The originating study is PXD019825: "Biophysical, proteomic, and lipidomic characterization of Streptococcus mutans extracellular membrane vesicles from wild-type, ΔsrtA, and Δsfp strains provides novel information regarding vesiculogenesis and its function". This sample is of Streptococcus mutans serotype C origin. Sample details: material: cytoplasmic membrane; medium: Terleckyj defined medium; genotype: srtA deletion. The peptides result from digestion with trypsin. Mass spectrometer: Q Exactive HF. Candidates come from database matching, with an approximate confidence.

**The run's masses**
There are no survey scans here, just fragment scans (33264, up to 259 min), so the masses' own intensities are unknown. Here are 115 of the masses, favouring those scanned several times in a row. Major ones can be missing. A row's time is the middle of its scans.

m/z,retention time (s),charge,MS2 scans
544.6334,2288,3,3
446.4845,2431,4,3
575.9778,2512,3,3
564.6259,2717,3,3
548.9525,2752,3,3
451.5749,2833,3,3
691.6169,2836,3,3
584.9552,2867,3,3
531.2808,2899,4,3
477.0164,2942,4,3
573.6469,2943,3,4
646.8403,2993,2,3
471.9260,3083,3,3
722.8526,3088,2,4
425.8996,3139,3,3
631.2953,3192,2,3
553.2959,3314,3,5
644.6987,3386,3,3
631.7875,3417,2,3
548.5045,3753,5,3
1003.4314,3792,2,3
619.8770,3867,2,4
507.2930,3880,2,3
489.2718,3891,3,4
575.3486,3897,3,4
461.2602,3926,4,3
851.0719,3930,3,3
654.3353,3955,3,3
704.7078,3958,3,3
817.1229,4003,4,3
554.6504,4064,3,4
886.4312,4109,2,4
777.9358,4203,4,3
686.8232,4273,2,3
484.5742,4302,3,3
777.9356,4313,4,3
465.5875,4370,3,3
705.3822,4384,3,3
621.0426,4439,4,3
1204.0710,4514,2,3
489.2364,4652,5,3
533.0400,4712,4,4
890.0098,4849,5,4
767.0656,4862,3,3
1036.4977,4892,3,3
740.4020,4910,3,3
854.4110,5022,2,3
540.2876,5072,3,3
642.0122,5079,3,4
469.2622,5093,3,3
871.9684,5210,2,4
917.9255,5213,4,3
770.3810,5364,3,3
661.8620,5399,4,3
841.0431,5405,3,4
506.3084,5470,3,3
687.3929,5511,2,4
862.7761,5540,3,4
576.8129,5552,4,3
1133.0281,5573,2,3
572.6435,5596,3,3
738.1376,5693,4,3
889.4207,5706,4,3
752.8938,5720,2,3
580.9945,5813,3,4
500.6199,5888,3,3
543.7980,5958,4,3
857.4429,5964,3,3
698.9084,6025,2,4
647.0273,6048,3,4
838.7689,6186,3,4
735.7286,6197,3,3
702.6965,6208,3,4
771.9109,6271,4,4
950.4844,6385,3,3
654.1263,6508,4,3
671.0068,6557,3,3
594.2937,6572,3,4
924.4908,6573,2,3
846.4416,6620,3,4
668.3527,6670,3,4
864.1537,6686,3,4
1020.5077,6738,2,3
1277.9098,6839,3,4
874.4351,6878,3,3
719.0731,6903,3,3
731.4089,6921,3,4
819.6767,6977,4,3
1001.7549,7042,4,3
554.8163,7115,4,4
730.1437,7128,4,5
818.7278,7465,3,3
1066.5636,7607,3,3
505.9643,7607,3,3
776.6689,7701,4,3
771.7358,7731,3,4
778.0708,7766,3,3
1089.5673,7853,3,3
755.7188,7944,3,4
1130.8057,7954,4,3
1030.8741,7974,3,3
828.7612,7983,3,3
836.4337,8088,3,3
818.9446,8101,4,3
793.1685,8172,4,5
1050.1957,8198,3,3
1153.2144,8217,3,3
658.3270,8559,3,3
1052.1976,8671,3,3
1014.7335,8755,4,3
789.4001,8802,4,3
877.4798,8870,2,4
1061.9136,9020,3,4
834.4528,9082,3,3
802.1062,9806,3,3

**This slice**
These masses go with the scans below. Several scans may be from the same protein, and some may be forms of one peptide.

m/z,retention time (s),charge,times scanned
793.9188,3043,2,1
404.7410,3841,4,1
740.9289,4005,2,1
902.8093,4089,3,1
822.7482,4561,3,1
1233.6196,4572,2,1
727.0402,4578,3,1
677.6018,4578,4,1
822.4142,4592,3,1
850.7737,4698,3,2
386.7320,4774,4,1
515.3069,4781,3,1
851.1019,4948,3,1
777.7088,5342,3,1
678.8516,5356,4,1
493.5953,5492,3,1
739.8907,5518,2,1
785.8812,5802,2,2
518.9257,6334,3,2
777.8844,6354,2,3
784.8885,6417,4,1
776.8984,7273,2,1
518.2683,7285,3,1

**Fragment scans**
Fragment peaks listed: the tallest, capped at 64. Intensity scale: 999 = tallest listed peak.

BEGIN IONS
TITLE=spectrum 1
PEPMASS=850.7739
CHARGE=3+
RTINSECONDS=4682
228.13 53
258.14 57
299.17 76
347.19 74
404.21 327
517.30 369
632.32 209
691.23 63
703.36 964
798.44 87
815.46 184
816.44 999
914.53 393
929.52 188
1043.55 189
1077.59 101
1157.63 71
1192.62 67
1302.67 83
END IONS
What it could be:
  LKATNSSLVYDSNNNLIADLGAEK (0.99)
Ions assigned: 228.13: NL internal, 258.14: y2-H2O, 299.17: b6-H2O^2+, 347.19: y3, 404.21: y4, 517.30: y5, 632.32: y6, 703.36: y7, 798.44: b8-NH3, 815.46: b8, 816.44: y8, 914.53: b9, 929.52: y9, 1077.59: b10, 1192.62: b11

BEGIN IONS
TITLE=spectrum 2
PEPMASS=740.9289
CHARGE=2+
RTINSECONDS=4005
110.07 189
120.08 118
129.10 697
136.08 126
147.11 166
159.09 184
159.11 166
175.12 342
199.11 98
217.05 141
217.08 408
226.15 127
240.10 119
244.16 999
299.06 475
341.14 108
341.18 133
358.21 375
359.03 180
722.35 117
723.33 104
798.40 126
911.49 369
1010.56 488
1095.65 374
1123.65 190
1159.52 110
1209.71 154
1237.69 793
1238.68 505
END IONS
What it could be:
  DREGIVQLVINPK (0.99)
Ions assigned: 129.10: y1-H2O, 147.11: y1, 226.15: y2-H2O, 244.16: y2, 341.18: y3-NH3, 358.21: y3, 798.40: b7, 911.49: b8, 1010.56: b9, 1095.65: a10, 1123.65: b10, 1209.71: y11, 1237.69: b11

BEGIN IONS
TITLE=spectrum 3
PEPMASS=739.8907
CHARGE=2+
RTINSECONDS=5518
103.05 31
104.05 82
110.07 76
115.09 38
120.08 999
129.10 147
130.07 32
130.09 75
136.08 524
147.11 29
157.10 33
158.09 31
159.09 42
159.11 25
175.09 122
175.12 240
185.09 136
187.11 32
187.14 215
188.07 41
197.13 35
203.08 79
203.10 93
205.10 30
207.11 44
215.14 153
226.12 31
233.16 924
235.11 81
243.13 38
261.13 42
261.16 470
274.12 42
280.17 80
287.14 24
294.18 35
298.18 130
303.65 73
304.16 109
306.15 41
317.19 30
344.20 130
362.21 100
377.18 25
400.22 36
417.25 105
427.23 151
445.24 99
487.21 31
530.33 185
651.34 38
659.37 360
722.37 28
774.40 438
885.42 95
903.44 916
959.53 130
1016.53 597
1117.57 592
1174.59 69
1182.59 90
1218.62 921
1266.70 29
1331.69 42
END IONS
What it could be:
  FLTTIEDELIER (0.99)
Ions assigned: 120.08: immonium F, 158.09: y1-NH3, 175.12: y1, 185.09: TT-H2O internal, 187.14: LT-CO internal, 197.13: LT-H2O internal, 203.10: TT internal, 215.14: LT internal, 233.16: a2, 243.13: IE internal, 261.16: b2, 287.14: y2-NH3, 304.16: y2, 344.20: b3-H2O, 362.21: b3, 400.22: y3-NH3, 417.25: y3, 445.24: b4-H2O, 487.21: IEDE internal, 530.33: y4, 659.37: y5, 774.40: y6, 885.42: y7-H2O, 903.44: y7, 1016.53: y8, 1117.57: y9, 1218.62: y10, 1331.69: y11

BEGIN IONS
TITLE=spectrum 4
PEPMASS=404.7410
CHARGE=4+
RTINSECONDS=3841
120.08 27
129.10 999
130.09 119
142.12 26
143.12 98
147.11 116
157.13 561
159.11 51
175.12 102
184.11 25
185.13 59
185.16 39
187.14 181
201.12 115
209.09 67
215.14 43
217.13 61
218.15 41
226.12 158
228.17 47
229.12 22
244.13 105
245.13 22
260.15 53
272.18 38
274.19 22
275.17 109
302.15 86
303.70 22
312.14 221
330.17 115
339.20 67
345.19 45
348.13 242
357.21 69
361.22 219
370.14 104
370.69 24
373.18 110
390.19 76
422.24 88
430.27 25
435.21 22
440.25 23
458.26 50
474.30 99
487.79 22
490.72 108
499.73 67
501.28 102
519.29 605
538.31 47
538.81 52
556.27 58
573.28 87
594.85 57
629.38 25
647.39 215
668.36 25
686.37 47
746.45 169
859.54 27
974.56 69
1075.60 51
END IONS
What it could be:
  AIDKLTDIVKPFGAK (0.99)
Ions assigned: 120.08: immonium F, 129.10: y1-H2O, 130.09: y1-NH3, 147.11: y1, 157.13: a2, 185.13: b2, 201.12: y2-NH3, 218.15: y2, 260.15: y5^2+, 275.17: y3, 302.15: PFG internal, 330.17: LTD internal, 357.21: IDK internal, 422.24: y4, 430.27: y8^2+, 458.26: DKLT internal, 487.79: y9^2+, 519.29: y5, 538.31: y10^2+, 538.81: y10^2+ isotope, 594.85: y11^2+, 647.39: y6, 746.45: y7, 859.54: y8, 974.56: y9, 1075.60: y10

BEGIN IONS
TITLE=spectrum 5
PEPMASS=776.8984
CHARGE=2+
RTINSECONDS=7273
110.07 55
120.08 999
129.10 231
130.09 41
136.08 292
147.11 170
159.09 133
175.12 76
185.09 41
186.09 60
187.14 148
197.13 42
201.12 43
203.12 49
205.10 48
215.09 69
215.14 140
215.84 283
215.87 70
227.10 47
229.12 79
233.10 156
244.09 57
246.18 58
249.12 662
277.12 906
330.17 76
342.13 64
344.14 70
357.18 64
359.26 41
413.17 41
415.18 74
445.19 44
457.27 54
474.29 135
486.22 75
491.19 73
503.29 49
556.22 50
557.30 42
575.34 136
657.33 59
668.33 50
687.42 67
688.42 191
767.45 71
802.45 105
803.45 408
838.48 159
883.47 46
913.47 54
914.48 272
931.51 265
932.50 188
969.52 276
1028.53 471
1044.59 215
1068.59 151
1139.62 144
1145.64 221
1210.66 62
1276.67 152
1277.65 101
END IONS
What it could be:
  FEMTLQDLTDLVK (0.99)
Ions assigned: 120.08: immonium F, 129.10: y1-H2O, 130.09: y1-NH3, 147.11: y1, 187.14: TL-CO internal, 197.13: TL-H2O internal, 201.12: DL-CO internal, 205.10: MT-CO internal, 215.09: MT-H2O internal, 215.14: TL internal, 229.12: DL internal, 233.10: MT internal, 244.09: QD internal, 246.18: y2, 249.12: a2, 277.12: b2, 330.17: DLT internal, 357.18: LQD internal, 359.26: y3, 445.19: DLTD internal, 457.27: y4-NH3, 474.29: y4, 491.19: b4-H2O, 575.34: y5, 688.42: y6, 803.45: y7, 914.48: y8-NH3, 931.51: y8, 1044.59: y9, 1145.64: y10, 1276.67: y11

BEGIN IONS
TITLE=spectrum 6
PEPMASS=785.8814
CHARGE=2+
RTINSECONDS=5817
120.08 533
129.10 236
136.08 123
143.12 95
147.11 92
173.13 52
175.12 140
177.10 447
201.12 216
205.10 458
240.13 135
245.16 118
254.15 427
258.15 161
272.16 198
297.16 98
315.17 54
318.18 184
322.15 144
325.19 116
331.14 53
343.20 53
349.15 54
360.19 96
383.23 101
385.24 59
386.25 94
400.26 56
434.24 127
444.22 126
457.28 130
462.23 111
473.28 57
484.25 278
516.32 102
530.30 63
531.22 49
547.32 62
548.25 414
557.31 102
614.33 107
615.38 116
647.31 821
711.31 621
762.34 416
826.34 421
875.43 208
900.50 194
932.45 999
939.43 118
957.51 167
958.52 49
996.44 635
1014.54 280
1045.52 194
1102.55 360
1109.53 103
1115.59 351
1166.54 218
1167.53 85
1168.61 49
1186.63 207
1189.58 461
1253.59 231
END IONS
What it could be:
  GFLSGLGIDYPEM[+15.9949]R (0.99)
Ions assigned: 120.08: immonium F, 136.08: immonium Y, 173.13: LS-CO internal, 175.12: y1, 177.10: a2, 201.12: LS internal, 205.10: b2, 315.17: SGLG internal, 318.18: b3, 322.15: y2, 434.24: a5, 444.22: b5-H2O, 462.23: b5, 484.25: y4-CH4SO, 531.22: y4-NH3, 548.25: y4, 557.31: b6-H2O, 614.33: b7-H2O, 647.31: y5-CH4SO, 711.31: y5, 762.34: y6-CH4SO, 826.34: y6, 875.43: y7-CH4SO, 932.45: y8-CH4SO, 939.43: y7, 996.44: y8, 1102.55: b11-H2O, 1109.53: y9, 1166.54: y10, 1253.59: y11

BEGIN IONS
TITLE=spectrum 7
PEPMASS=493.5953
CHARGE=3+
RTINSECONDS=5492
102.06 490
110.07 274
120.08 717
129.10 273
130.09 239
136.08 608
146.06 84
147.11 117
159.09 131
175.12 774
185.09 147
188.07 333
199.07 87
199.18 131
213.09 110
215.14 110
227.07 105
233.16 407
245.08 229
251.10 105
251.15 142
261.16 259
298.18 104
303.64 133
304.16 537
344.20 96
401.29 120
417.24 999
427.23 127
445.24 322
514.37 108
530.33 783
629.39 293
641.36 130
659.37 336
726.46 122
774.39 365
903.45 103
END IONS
The same neutral mass as scan 3, at another charge and at about the same time. Recurring here: that scan's b2, y1, y2, y3, y4, y5, y6 and y7.
What it could be:
  FLTTIEDELIER (0.99)
Ions assigned: 102.06: immonium E, 120.08: immonium F, 175.12: y1, 215.14: LT internal, 227.07: ED-H2O internal, 233.16: a2, 245.08: ED internal, 261.16: b2, 304.16: y2, 344.20: b3-H2O, 417.24: y3, 445.24: b4-H2O, 530.33: y4, 641.36: y5-H2O, 659.37: y5, 774.39: y6, 903.45: y7

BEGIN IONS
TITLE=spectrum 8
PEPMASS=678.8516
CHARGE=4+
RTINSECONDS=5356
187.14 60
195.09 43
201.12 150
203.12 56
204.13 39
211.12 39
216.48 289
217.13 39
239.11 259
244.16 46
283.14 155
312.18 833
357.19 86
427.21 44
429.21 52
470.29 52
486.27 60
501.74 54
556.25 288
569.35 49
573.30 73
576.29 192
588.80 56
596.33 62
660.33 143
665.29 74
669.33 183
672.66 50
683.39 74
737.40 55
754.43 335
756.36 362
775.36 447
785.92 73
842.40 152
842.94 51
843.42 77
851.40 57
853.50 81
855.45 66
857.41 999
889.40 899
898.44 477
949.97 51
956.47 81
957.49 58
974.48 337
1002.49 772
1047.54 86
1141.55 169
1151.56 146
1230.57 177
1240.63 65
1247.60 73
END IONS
What it could be:
  RESISSDNIPMKLVNAVTSIEDHR isolated at M+1 (0.99)
Ions assigned: 201.12: SI internal, 312.18: y2, 357.19: PMK internal, 427.21: y3, 429.21: y7^2+, 486.27: b4, 501.74: b9^2+, 556.25: y4, 569.35: PMKLV internal, 573.30: b5, 660.33: b6, 669.33: y5, 683.39: PMKLVN internal, 756.36: y6, 775.36: b7, 785.92: b14^2+, 842.94: b15^2+, 855.45: y15^2+, 857.41: y7, 889.40: b8, 956.47: y8, 974.48: a9, 1002.49: b9, 1141.55: y10, 1230.57: b11, 1240.63: y11

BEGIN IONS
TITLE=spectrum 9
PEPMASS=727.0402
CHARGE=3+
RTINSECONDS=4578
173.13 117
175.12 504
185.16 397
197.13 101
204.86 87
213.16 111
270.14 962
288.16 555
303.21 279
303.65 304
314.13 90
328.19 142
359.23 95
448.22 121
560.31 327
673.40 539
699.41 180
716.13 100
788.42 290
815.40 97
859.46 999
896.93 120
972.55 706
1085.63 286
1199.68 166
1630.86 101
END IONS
What it could be:
  SSLVYDSNNNLIADLGAEKR (0.99)
Ions assigned: 175.12: y1, 185.16: LV-CO internal, 213.16: LV internal, 270.14: b3-H2O, 288.16: b3, 303.21: y2, 560.31: y5, 673.40: y6, 788.42: y7, 815.40: y15^2+, 859.46: y8, 896.93: y16^2+, 972.55: y9, 1085.63: y10, 1199.68: y11

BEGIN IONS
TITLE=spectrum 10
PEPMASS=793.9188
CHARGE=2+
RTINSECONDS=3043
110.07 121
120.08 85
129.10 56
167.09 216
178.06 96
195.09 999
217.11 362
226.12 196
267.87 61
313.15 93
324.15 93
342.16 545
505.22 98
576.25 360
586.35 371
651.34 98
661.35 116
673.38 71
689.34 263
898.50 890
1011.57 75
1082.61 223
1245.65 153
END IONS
What it could be:
  GHFYALPQSPQITK (0.99)
Ions assigned: 110.07: immonium H, 120.08: immonium F, 129.10: y1-H2O, 167.09: a2, 195.09: b2, 226.12: PQ internal, 324.15: b3-H2O, 342.16: b3, 505.22: b4, 576.25: b5, 586.35: y5, 651.34: PQSPQI internal, 661.35: b12-H2O^2+, 673.38: y6, 689.34: b6, 898.50: y8, 1011.57: y9, 1082.61: y10

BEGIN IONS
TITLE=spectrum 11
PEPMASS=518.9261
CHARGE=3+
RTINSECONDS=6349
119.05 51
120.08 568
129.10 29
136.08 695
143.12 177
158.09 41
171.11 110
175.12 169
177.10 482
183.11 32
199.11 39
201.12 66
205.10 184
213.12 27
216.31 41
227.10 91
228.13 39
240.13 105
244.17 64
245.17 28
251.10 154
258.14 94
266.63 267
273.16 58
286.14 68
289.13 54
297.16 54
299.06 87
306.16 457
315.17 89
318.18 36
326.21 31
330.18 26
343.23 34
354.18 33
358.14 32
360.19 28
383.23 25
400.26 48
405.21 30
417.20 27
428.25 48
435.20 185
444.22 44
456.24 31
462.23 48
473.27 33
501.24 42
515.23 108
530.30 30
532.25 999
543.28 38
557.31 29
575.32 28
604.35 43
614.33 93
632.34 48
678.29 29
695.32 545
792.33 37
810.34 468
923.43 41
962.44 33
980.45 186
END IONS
Relative to scan 6, this peptide measures about 15.99 Da lighter. Shared peaks include scan 6's b2, b3, b5 and y1. Shifted by that mass: that scan's y2 to 306.16, y4 to 532.25, y5 to 695.32, y6 to 810.34, y7 to 923.43.
What it could be:
  GFLSGLGIDYPEMR (0.99)
Ions assigned: 120.08: immonium F, 136.08: immonium Y, 143.12: GL-CO internal, 158.09: y1-NH3, 171.11: GL internal, 175.12: y1, 177.10: a2, 183.11: LS-H2O internal, 199.11: PE-CO internal, 201.12: LS internal, 205.10: b2, 227.10: PE internal, 228.13: GLG internal, 240.13: LSG-H2O internal, 258.14: LSG internal, 266.63: y4^2+, 286.14: GID internal, 289.13: y2-NH3, 306.16: y2, 315.17: SGLG internal, 318.18: b3, 358.14: PEM internal, 405.21: b4, 435.20: y3, 444.22: b5-H2O, 462.23: b5, 515.23: y4-NH3, 532.25: y4, 557.31: b6-H2O, 575.32: b6, 604.35: a7, 614.33: b7-H2O, 632.34: b7, 678.29: y5-NH3, 695.32: y5, 792.33: y6-H2O, 810.34: y6, 923.43: y7, 962.44: y8-H2O, 980.45: y8

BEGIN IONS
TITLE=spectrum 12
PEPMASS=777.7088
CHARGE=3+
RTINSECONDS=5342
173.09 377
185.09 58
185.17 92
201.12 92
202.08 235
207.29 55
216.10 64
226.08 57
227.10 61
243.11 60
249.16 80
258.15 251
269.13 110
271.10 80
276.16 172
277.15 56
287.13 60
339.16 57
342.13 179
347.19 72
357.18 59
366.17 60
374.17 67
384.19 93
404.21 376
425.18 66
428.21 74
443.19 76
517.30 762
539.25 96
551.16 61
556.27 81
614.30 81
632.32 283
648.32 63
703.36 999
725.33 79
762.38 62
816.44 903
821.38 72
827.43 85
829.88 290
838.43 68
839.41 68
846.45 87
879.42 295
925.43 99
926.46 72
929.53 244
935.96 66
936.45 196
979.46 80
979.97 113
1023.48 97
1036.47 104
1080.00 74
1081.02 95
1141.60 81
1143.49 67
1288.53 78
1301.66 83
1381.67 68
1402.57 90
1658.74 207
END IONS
Compared with scan 1, this peptide measures about 219.20 Da lighter. Shared peaks include scan 1's y3, y4, y5, y6, y7, y8 and y9.
What it could be:
  ATNSSLVYDSNNNLIADLGAEK, carrying a sodium ion in place of a proton (+21.982 Da) at an undetermined site (0.90)
Ions assigned: 173.09: b2, 201.12: SL internal, 202.08: NS internal, 216.10: TN internal, 258.15: y2-H2O, 269.13: b3-H2O, 276.16: y2, 287.13: b3, 347.19: y3, 357.18: ADLG internal, 374.17: b4, 404.21: y4, 443.19: b5-H2O, 517.30: y5, 556.27: b6-H2O, 632.32: y6, 703.36: y7, 816.44: y8, 829.88: y15^2+, 879.42: y16^2+, 929.53: y9, 935.96: y17^2+, 1080.00: y20^2+, 1288.53: b12, 1402.57: b13, 1658.74: y15

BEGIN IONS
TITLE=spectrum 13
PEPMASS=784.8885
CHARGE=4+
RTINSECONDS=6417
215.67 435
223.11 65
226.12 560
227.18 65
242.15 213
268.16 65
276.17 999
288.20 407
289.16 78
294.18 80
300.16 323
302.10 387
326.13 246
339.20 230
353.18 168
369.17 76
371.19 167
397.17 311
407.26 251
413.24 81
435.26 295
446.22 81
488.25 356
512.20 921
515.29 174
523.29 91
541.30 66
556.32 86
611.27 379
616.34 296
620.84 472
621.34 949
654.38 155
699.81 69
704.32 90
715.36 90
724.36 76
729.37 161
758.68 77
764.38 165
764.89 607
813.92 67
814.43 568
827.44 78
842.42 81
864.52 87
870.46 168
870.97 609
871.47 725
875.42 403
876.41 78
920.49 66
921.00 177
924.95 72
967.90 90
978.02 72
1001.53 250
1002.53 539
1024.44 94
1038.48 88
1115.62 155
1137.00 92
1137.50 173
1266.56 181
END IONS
What it could be:
  GIELQLPLPQISYDTAMNNYGSDKPDTR (0.90)
Ions assigned: 276.17: y2, 300.16: b3, 339.20: QLP internal, 353.18: ELQ-H2O internal, 371.19: ELQ internal, 413.24: b4, 488.25: y4, 523.29: b5-H2O, 541.30: b5, 616.34: y5, 654.38: b6, 704.32: PQISYD internal, 864.52: b8, 875.42: y8, 967.90: y17^2+, 1024.44: y18^2+, 1038.48: y9, 1137.00: y20^2+, 1137.50: y20^2+ isotope, 1266.56: y11

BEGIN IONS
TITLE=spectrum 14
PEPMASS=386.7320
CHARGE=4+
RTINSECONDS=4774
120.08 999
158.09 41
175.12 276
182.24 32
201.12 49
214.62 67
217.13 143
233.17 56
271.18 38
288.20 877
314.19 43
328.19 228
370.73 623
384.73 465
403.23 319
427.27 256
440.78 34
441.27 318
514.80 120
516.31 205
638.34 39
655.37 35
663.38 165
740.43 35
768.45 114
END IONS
What it could be:
  RRDLGGLIFIDLR (0.99)
Ions assigned: 120.08: immonium F, 158.09: y1-NH3, 175.12: y1, 214.62: b3^2+, 271.18: y2-NH3, 288.20: y2, 328.19: b6^2+, 384.73: b7^2+, 403.23: y3, 441.27: b8^2+, 514.80: b9^2+, 516.31: y4, 638.34: b6-NH3, 655.37: b6, 663.38: y5, 768.45: b7

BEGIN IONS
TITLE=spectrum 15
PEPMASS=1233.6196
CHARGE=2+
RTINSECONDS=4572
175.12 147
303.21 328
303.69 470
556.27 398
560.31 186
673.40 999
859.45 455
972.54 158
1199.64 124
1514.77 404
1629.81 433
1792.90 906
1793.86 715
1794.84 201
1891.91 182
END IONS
What it could be:
  ATNSSLVYDSNNNLIADLGAEKR isolated at M+1 (0.90)
Ions assigned: 175.12: y1, 303.21: y2, 556.27: b6-H2O, 560.31: y5, 673.40: y6, 859.45: y8, 972.54: y9, 1514.77: y14, 1629.81: y15, 1792.90: y16

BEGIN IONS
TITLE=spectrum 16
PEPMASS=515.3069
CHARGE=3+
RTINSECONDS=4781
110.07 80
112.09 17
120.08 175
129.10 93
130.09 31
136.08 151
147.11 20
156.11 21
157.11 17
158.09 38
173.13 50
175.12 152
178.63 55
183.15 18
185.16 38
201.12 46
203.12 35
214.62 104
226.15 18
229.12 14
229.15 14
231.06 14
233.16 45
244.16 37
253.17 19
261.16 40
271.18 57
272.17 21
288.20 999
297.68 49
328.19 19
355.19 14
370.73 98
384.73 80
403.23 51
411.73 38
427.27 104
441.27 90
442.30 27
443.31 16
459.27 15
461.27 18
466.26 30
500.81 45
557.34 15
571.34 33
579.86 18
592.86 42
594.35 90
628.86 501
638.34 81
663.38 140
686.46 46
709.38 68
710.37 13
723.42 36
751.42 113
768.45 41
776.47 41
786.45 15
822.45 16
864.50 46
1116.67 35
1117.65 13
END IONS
The same neutral mass as scan 14, at another charge and at about the same time. Recurring here: scan 14's b6^2+, b7, b7^2+, b8^2+, y1, y2, y3 and y5.
What it could be:
  RRDLGGLIFIDLR (0.99)
Ions assigned: 112.09: immonium R-NH3, 120.08: immonium F, 157.11: b2^2+, 158.09: y1-NH3, 175.12: y1, 201.12: DL-CO internal, 214.62: b3^2+, 229.12: DL internal, 233.16: IF-CO internal, 261.16: IF internal, 271.18: y2-NH3, 288.20: y2, 328.19: b6^2+, 384.73: b7^2+, 403.23: y3, 441.27: b8^2+, 571.34: b10^2+, 628.86: b11^2+, 638.34: b6-NH3, 663.38: y5, 751.42: b7-NH3, 768.45: b7, 776.47: y6, 864.50: b8-NH3, 1116.67: y10

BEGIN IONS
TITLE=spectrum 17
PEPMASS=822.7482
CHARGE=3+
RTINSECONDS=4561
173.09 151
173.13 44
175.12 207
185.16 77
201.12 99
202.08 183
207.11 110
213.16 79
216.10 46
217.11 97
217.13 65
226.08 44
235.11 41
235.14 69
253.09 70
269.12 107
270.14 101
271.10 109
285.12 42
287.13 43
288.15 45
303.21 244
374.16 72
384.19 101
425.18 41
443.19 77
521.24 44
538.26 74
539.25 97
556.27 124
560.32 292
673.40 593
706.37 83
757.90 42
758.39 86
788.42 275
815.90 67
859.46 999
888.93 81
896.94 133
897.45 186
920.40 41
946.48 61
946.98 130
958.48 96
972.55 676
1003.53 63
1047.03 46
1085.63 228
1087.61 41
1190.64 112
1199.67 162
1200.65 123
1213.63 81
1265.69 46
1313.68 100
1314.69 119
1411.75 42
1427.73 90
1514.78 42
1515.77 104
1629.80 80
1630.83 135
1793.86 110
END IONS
What it could be:
  ATNSSLVYDSNN[+0.9840]NLIADLGAEKR (0.40)
  ATNSSLVYDSNNN[+0.9840]LIADLGAEKR (0.35)
  ATNSSLVYDSN[+0.9840]NNLIADLGAEKR (0.05)
  ATNSSLVYDSNNNLIADLGAEKR isolated at M+1 (0.05)
Ions assigned for the first candidate: 173.09: b2, 173.13: SL-CO internal, 175.12: y1, 185.16: LV-CO internal, 201.12: SL internal, 202.08: NS internal, 213.16: LV internal, 216.10: TN internal, 269.12: b3-H2O, 270.14: SSL-H2O internal, 287.13: b3, 288.15: SSL internal, 303.21: y2, 374.16: b4, 443.19: b5-H2O, 556.27: b6-H2O, 560.32: y5, 673.40: y6, 758.39: y14^2+, 788.42: y7, 815.90: y15^2+, 859.46: y8, 888.93: y16-NH3^2+, 897.45: y16^2+, 946.98: y17^2+, 972.55: y9, 1003.53: y18^2+, 1047.03: y19^2+, 1085.63: y10, 1199.67: y11, 1314.69: y12, 1515.77: y14, 1793.86: y16

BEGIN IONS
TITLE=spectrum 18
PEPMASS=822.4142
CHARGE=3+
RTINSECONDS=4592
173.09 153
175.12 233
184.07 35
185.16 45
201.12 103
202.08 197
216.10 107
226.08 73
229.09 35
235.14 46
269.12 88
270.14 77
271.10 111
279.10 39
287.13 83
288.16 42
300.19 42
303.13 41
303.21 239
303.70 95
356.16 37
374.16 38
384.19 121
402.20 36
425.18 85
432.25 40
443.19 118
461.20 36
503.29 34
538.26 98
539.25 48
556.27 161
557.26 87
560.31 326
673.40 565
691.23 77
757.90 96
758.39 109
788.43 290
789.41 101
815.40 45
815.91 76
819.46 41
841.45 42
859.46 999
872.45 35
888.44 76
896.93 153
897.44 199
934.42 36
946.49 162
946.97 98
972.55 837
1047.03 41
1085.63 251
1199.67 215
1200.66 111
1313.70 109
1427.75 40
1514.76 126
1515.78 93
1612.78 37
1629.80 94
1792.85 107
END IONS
Compared with scan 9, this peptide measures about 286.12 Da heavier. Shared peaks include scan 9's y6, y7, y8, y9, y10, y11, y15^2+ and y16^2+.
What it could be:
  ATNSSLVYDSNNNLIADLGAEKR (0.99)
Ions assigned: 173.09: b2, 175.12: y1, 184.07: NS-H2O internal, 201.12: SL internal, 202.08: NS internal, 216.10: TN internal, 229.09: NN internal, 269.12: b3-H2O, 270.14: SSL-H2O internal, 279.10: YD internal, 287.13: b3, 288.16: SSL internal, 303.13: TNS internal, 303.21: y2, 356.16: b4-H2O, 374.16: b4, 402.20: NSSL internal, 432.25: y3, 443.19: b5-H2O, 461.20: b5, 503.29: y4, 556.27: b6-H2O, 560.31: y5, 673.40: y6, 757.90: y14^2+, 788.43: y7, 815.40: y15^2+, 815.91: y15^2+ isotope, 841.45: y8-H2O, 859.46: y8, 888.44: y16-NH3^2+, 896.93: y16^2+, 897.44: y16^2+ isotope, 934.42: b9-NH3, 946.49: y17^2+, 972.55: y9, 1085.63: y10, 1199.67: y11, 1313.70: y12, 1427.75: y13, 1612.78: y15-NH3, 1629.80: y15

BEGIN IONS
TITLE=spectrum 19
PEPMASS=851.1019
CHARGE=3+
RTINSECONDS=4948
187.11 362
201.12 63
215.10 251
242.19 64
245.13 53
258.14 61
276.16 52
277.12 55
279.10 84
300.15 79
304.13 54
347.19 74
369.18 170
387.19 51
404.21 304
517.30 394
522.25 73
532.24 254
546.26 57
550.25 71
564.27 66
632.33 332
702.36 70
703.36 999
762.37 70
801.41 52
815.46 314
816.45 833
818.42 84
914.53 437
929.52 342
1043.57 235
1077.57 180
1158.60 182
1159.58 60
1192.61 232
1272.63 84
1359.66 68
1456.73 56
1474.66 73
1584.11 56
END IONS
Against scan 1, this peptide measures about 0.98 Da heavier. Recurring here: scan 1's b11, y3, y4, y5, y6, y7, y8 and y9.
What it could be:
  LKATNSSLVYDSNN[+0.9840]NLIADLGAEK (0.90)
Ions assigned: 201.12: SL internal, 242.19: b2, 258.14: y2-H2O, 276.16: y2, 279.10: YD internal, 300.15: IAD internal, 347.19: y3, 387.19: y4-NH3, 404.21: y4, 517.30: y5, 632.33: y6, 703.36: y7, 815.46: b8, 816.45: y8, 914.53: b9, 929.52: y9, 1043.57: y10, 1158.60: y11, 1192.61: b11, 1272.63: y12, 1359.66: y13

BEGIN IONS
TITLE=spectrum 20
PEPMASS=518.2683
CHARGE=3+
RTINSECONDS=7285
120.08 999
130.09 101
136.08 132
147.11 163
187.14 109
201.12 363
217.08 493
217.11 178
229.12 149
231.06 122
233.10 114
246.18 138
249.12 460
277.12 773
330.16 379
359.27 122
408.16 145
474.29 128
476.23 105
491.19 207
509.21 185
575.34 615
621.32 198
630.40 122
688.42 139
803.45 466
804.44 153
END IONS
Same neutral mass as scan 5, in a different charge state and at about the same time. Recurring here: that scan's b2, y1, y2, y3, y4, y5, y6 and y7.
What it could be:
  FEMTLQDLTDLVK (0.99)
Ions assigned: 120.08: immonium F, 130.09: y1-NH3, 147.11: y1, 201.12: DL-CO internal, 217.08: TD internal, 229.12: DL internal, 233.10: MT internal, 246.18: y2, 249.12: a2, 277.12: b2, 330.16: DLT internal, 359.27: y3, 408.16: b3, 474.29: y4, 491.19: b4-H2O, 509.21: b4, 575.34: y5, 688.42: y6, 803.45: y7

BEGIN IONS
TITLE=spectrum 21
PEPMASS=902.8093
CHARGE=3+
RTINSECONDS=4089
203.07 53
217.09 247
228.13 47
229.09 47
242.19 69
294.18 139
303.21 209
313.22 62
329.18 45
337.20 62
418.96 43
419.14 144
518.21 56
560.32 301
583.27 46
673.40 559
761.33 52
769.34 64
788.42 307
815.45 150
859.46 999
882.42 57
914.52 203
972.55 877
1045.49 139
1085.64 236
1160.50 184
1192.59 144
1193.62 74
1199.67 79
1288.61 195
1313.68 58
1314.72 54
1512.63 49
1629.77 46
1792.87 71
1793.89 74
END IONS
Against scan 1, this peptide measures about 156.11 Da heavier. Shared peaks include that scan's b8 and b9. Shifted by that mass: that scan's y4 to 560.32 (y5 here), y5 to 673.40 (y6 here), y6 to 788.42 (y7 here), y7 to 859.46 (y8 here), y8 to 972.55 (y9 here).
What it could be:
  LKATNSSLVYDSNNNLIADLGAEKR (0.99)
Ions assigned: 228.13: NL internal, 229.09: NN internal, 242.19: b2, 303.21: y2, 313.22: b3, 329.18: AEK internal, 337.20: y6^2+, 560.32: y5, 673.40: y6, 788.42: y7, 815.45: b8, 859.46: y8, 914.52: b9, 972.55: y9, 1085.64: y10, 1199.67: y11, 1792.87: y16
Probable second peptide in the scan: DSTDVKDYIADSSDFK (2+), giving 203.07: b2, 294.18: y2, 419.14: b4, 518.21: b5, 583.27: y5, 761.33: b7, 769.34: y7, 882.42: y8, 1045.49: y9, 1288.61: y11, 1512.63: b14

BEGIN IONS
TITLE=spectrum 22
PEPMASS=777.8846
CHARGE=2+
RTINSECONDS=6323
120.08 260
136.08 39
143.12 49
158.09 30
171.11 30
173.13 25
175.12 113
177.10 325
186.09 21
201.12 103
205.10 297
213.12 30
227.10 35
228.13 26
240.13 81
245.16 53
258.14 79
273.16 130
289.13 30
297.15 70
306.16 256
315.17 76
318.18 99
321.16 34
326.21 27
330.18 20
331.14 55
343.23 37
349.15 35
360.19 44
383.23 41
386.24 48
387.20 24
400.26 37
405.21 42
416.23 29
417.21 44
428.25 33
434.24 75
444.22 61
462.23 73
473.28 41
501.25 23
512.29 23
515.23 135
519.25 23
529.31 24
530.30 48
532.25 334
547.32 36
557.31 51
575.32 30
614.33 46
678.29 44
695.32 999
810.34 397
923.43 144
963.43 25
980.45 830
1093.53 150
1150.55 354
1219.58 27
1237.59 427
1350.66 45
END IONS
The same neutral mass as scan 11, at another charge and at about the same time. Shared peaks include that scan's b6, y1, y2, y4, y5, y6, y7 and y8.
What it could be:
  GFLSGLGIDYPEMR (0.99)
Ions assigned: 120.08: immonium F, 136.08: immonium Y, 143.12: GL-CO internal, 158.09: y1-NH3, 171.11: GL internal, 173.13: LS-CO internal, 175.12: y1, 177.10: a2, 201.12: LS internal, 205.10: b2, 227.10: PE internal, 228.13: GLG internal, 240.13: LSG-H2O internal, 258.14: LSG internal, 289.13: y2-NH3, 306.16: y2, 315.17: SGLG internal, 318.18: b3, 387.20: b4-H2O, 405.21: b4, 434.24: a5, 444.22: b5-H2O, 462.23: b5, 515.23: y4-NH3, 532.25: y4, 547.32: a6, 557.31: b6-H2O, 575.32: b6, 614.33: b7-H2O, 678.29: y5-NH3, 695.32: y5, 810.34: y6, 923.43: y7, 963.43: y8-NH3, 980.45: y8, 1093.53: y9, 1150.55: y10, 1219.58: y11-H2O, 1237.59: y11, 1350.66: y12

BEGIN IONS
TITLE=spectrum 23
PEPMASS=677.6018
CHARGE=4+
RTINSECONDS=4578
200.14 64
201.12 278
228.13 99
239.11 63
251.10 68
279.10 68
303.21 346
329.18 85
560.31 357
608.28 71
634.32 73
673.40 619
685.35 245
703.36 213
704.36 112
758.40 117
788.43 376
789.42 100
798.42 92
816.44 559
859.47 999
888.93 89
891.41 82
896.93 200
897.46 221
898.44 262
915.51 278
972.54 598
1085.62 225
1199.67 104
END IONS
Against scan 21, the neutral mass is about 0.97 Da heavier. The peaks in common include scan 21's y2, y5, y6, y7, y8, y9, y10 and y11. Shifted by that mass: that scan's b8 to 816.44, b9 to 915.51.
What it could be:
  LKATN[+0.9840]SSLVYDSNNNLIADLGAEKR (0.80)
Ions assigned: 200.14: KA internal, 201.12: SL internal, 228.13: NL internal, 251.10: YD-CO internal, 279.10: YD internal, 303.21: y2, 329.18: AEK internal, 560.31: y5, 673.40: y6, 685.35: b7-H2O, 703.36: b7, 788.43: y7, 816.44: b8, 859.47: y8, 896.93: y16^2+, 915.51: b9, 972.54: y9, 1085.62: y10, 1199.67: y11

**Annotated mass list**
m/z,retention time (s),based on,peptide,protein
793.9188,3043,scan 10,GHFYALPQSPQITK,aspS2
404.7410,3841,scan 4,AIDKLTDIVKPFGAK,aspS2
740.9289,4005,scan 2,DREGIVQLVINPK,aspS2
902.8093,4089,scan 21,LKATNSSLVYDSNNNLIADLGAEKR,pbp1a
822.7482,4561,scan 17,ATNSSLVYDSNN[+0.9840]NLIADLGAEKR (modification uncertain),pbp1a
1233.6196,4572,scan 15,ATNSSLVYDSNNNLIADLGAEKR isolated at M+1,pbp1a
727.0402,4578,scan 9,SSLVYDSNNNLIADLGAEKR,pbp1a
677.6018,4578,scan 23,LKATN[+0.9840]SSLVYDSNNNLIADLGAEKR (uncertain),"pbp1a, if the peptide is right"
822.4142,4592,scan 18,ATNSSLVYDSNNNLIADLGAEKR,pbp1a
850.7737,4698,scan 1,LKATNSSLVYDSNNNLIADLGAEK,pbp1a
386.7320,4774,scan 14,RRDLGGLIFIDLR,aspS2
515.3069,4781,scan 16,RRDLGGLIFIDLR,aspS2
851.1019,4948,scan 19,LKATNSSLVYDSNN[+0.9840]NLIADLGAEK,pbp1a
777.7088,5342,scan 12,ATNSSLVYDSNNNLIADLGAEK with a sodium ion in place of a proton (+21.982 Da) (unlocalised),pbp1a
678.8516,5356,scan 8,RESISSDNIPMKLVNAVTSIEDHR isolated at M+1,pbp1a
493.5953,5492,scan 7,FLTTIEDELIER,aspS2
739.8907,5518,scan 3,FLTTIEDELIER,aspS2
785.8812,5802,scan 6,GFLSGLGIDYPEM[+15.9949]R,a variant or close relative of pbp1a
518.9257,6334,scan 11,GFLSGLGIDYPEMR,a variant or close relative of pbp1a
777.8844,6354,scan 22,GFLSGLGIDYPEMR,a variant or close relative of pbp1a
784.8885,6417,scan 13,GIELQLPLPQISYDTAMNNYGSDKPDTR,aspS2
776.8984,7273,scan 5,FEMTLQDLTDLVK,aspS2
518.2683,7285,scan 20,FEMTLQDLTDLVK,aspS2

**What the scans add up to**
- Scans 1, 6, 8, 9, 11, 12, 15, 17, 18, 19, 21 and 22: 7 peptides of Penicillin-binding protein PBP1A (pbp1a, A0AAX1K0V0) or of its close relatives. Scan 23 may belong here too.
- Scans 2, 3, 4, 5, 7, 10, 13, 14, 16 and 20: 7 peptides of Aspartate--tRNA ligase 2 (aspS2, Q8DRV9). These scans cover residues 28-53, 188-201, 264-304, 333-347 and 366-377 of its 589 residues.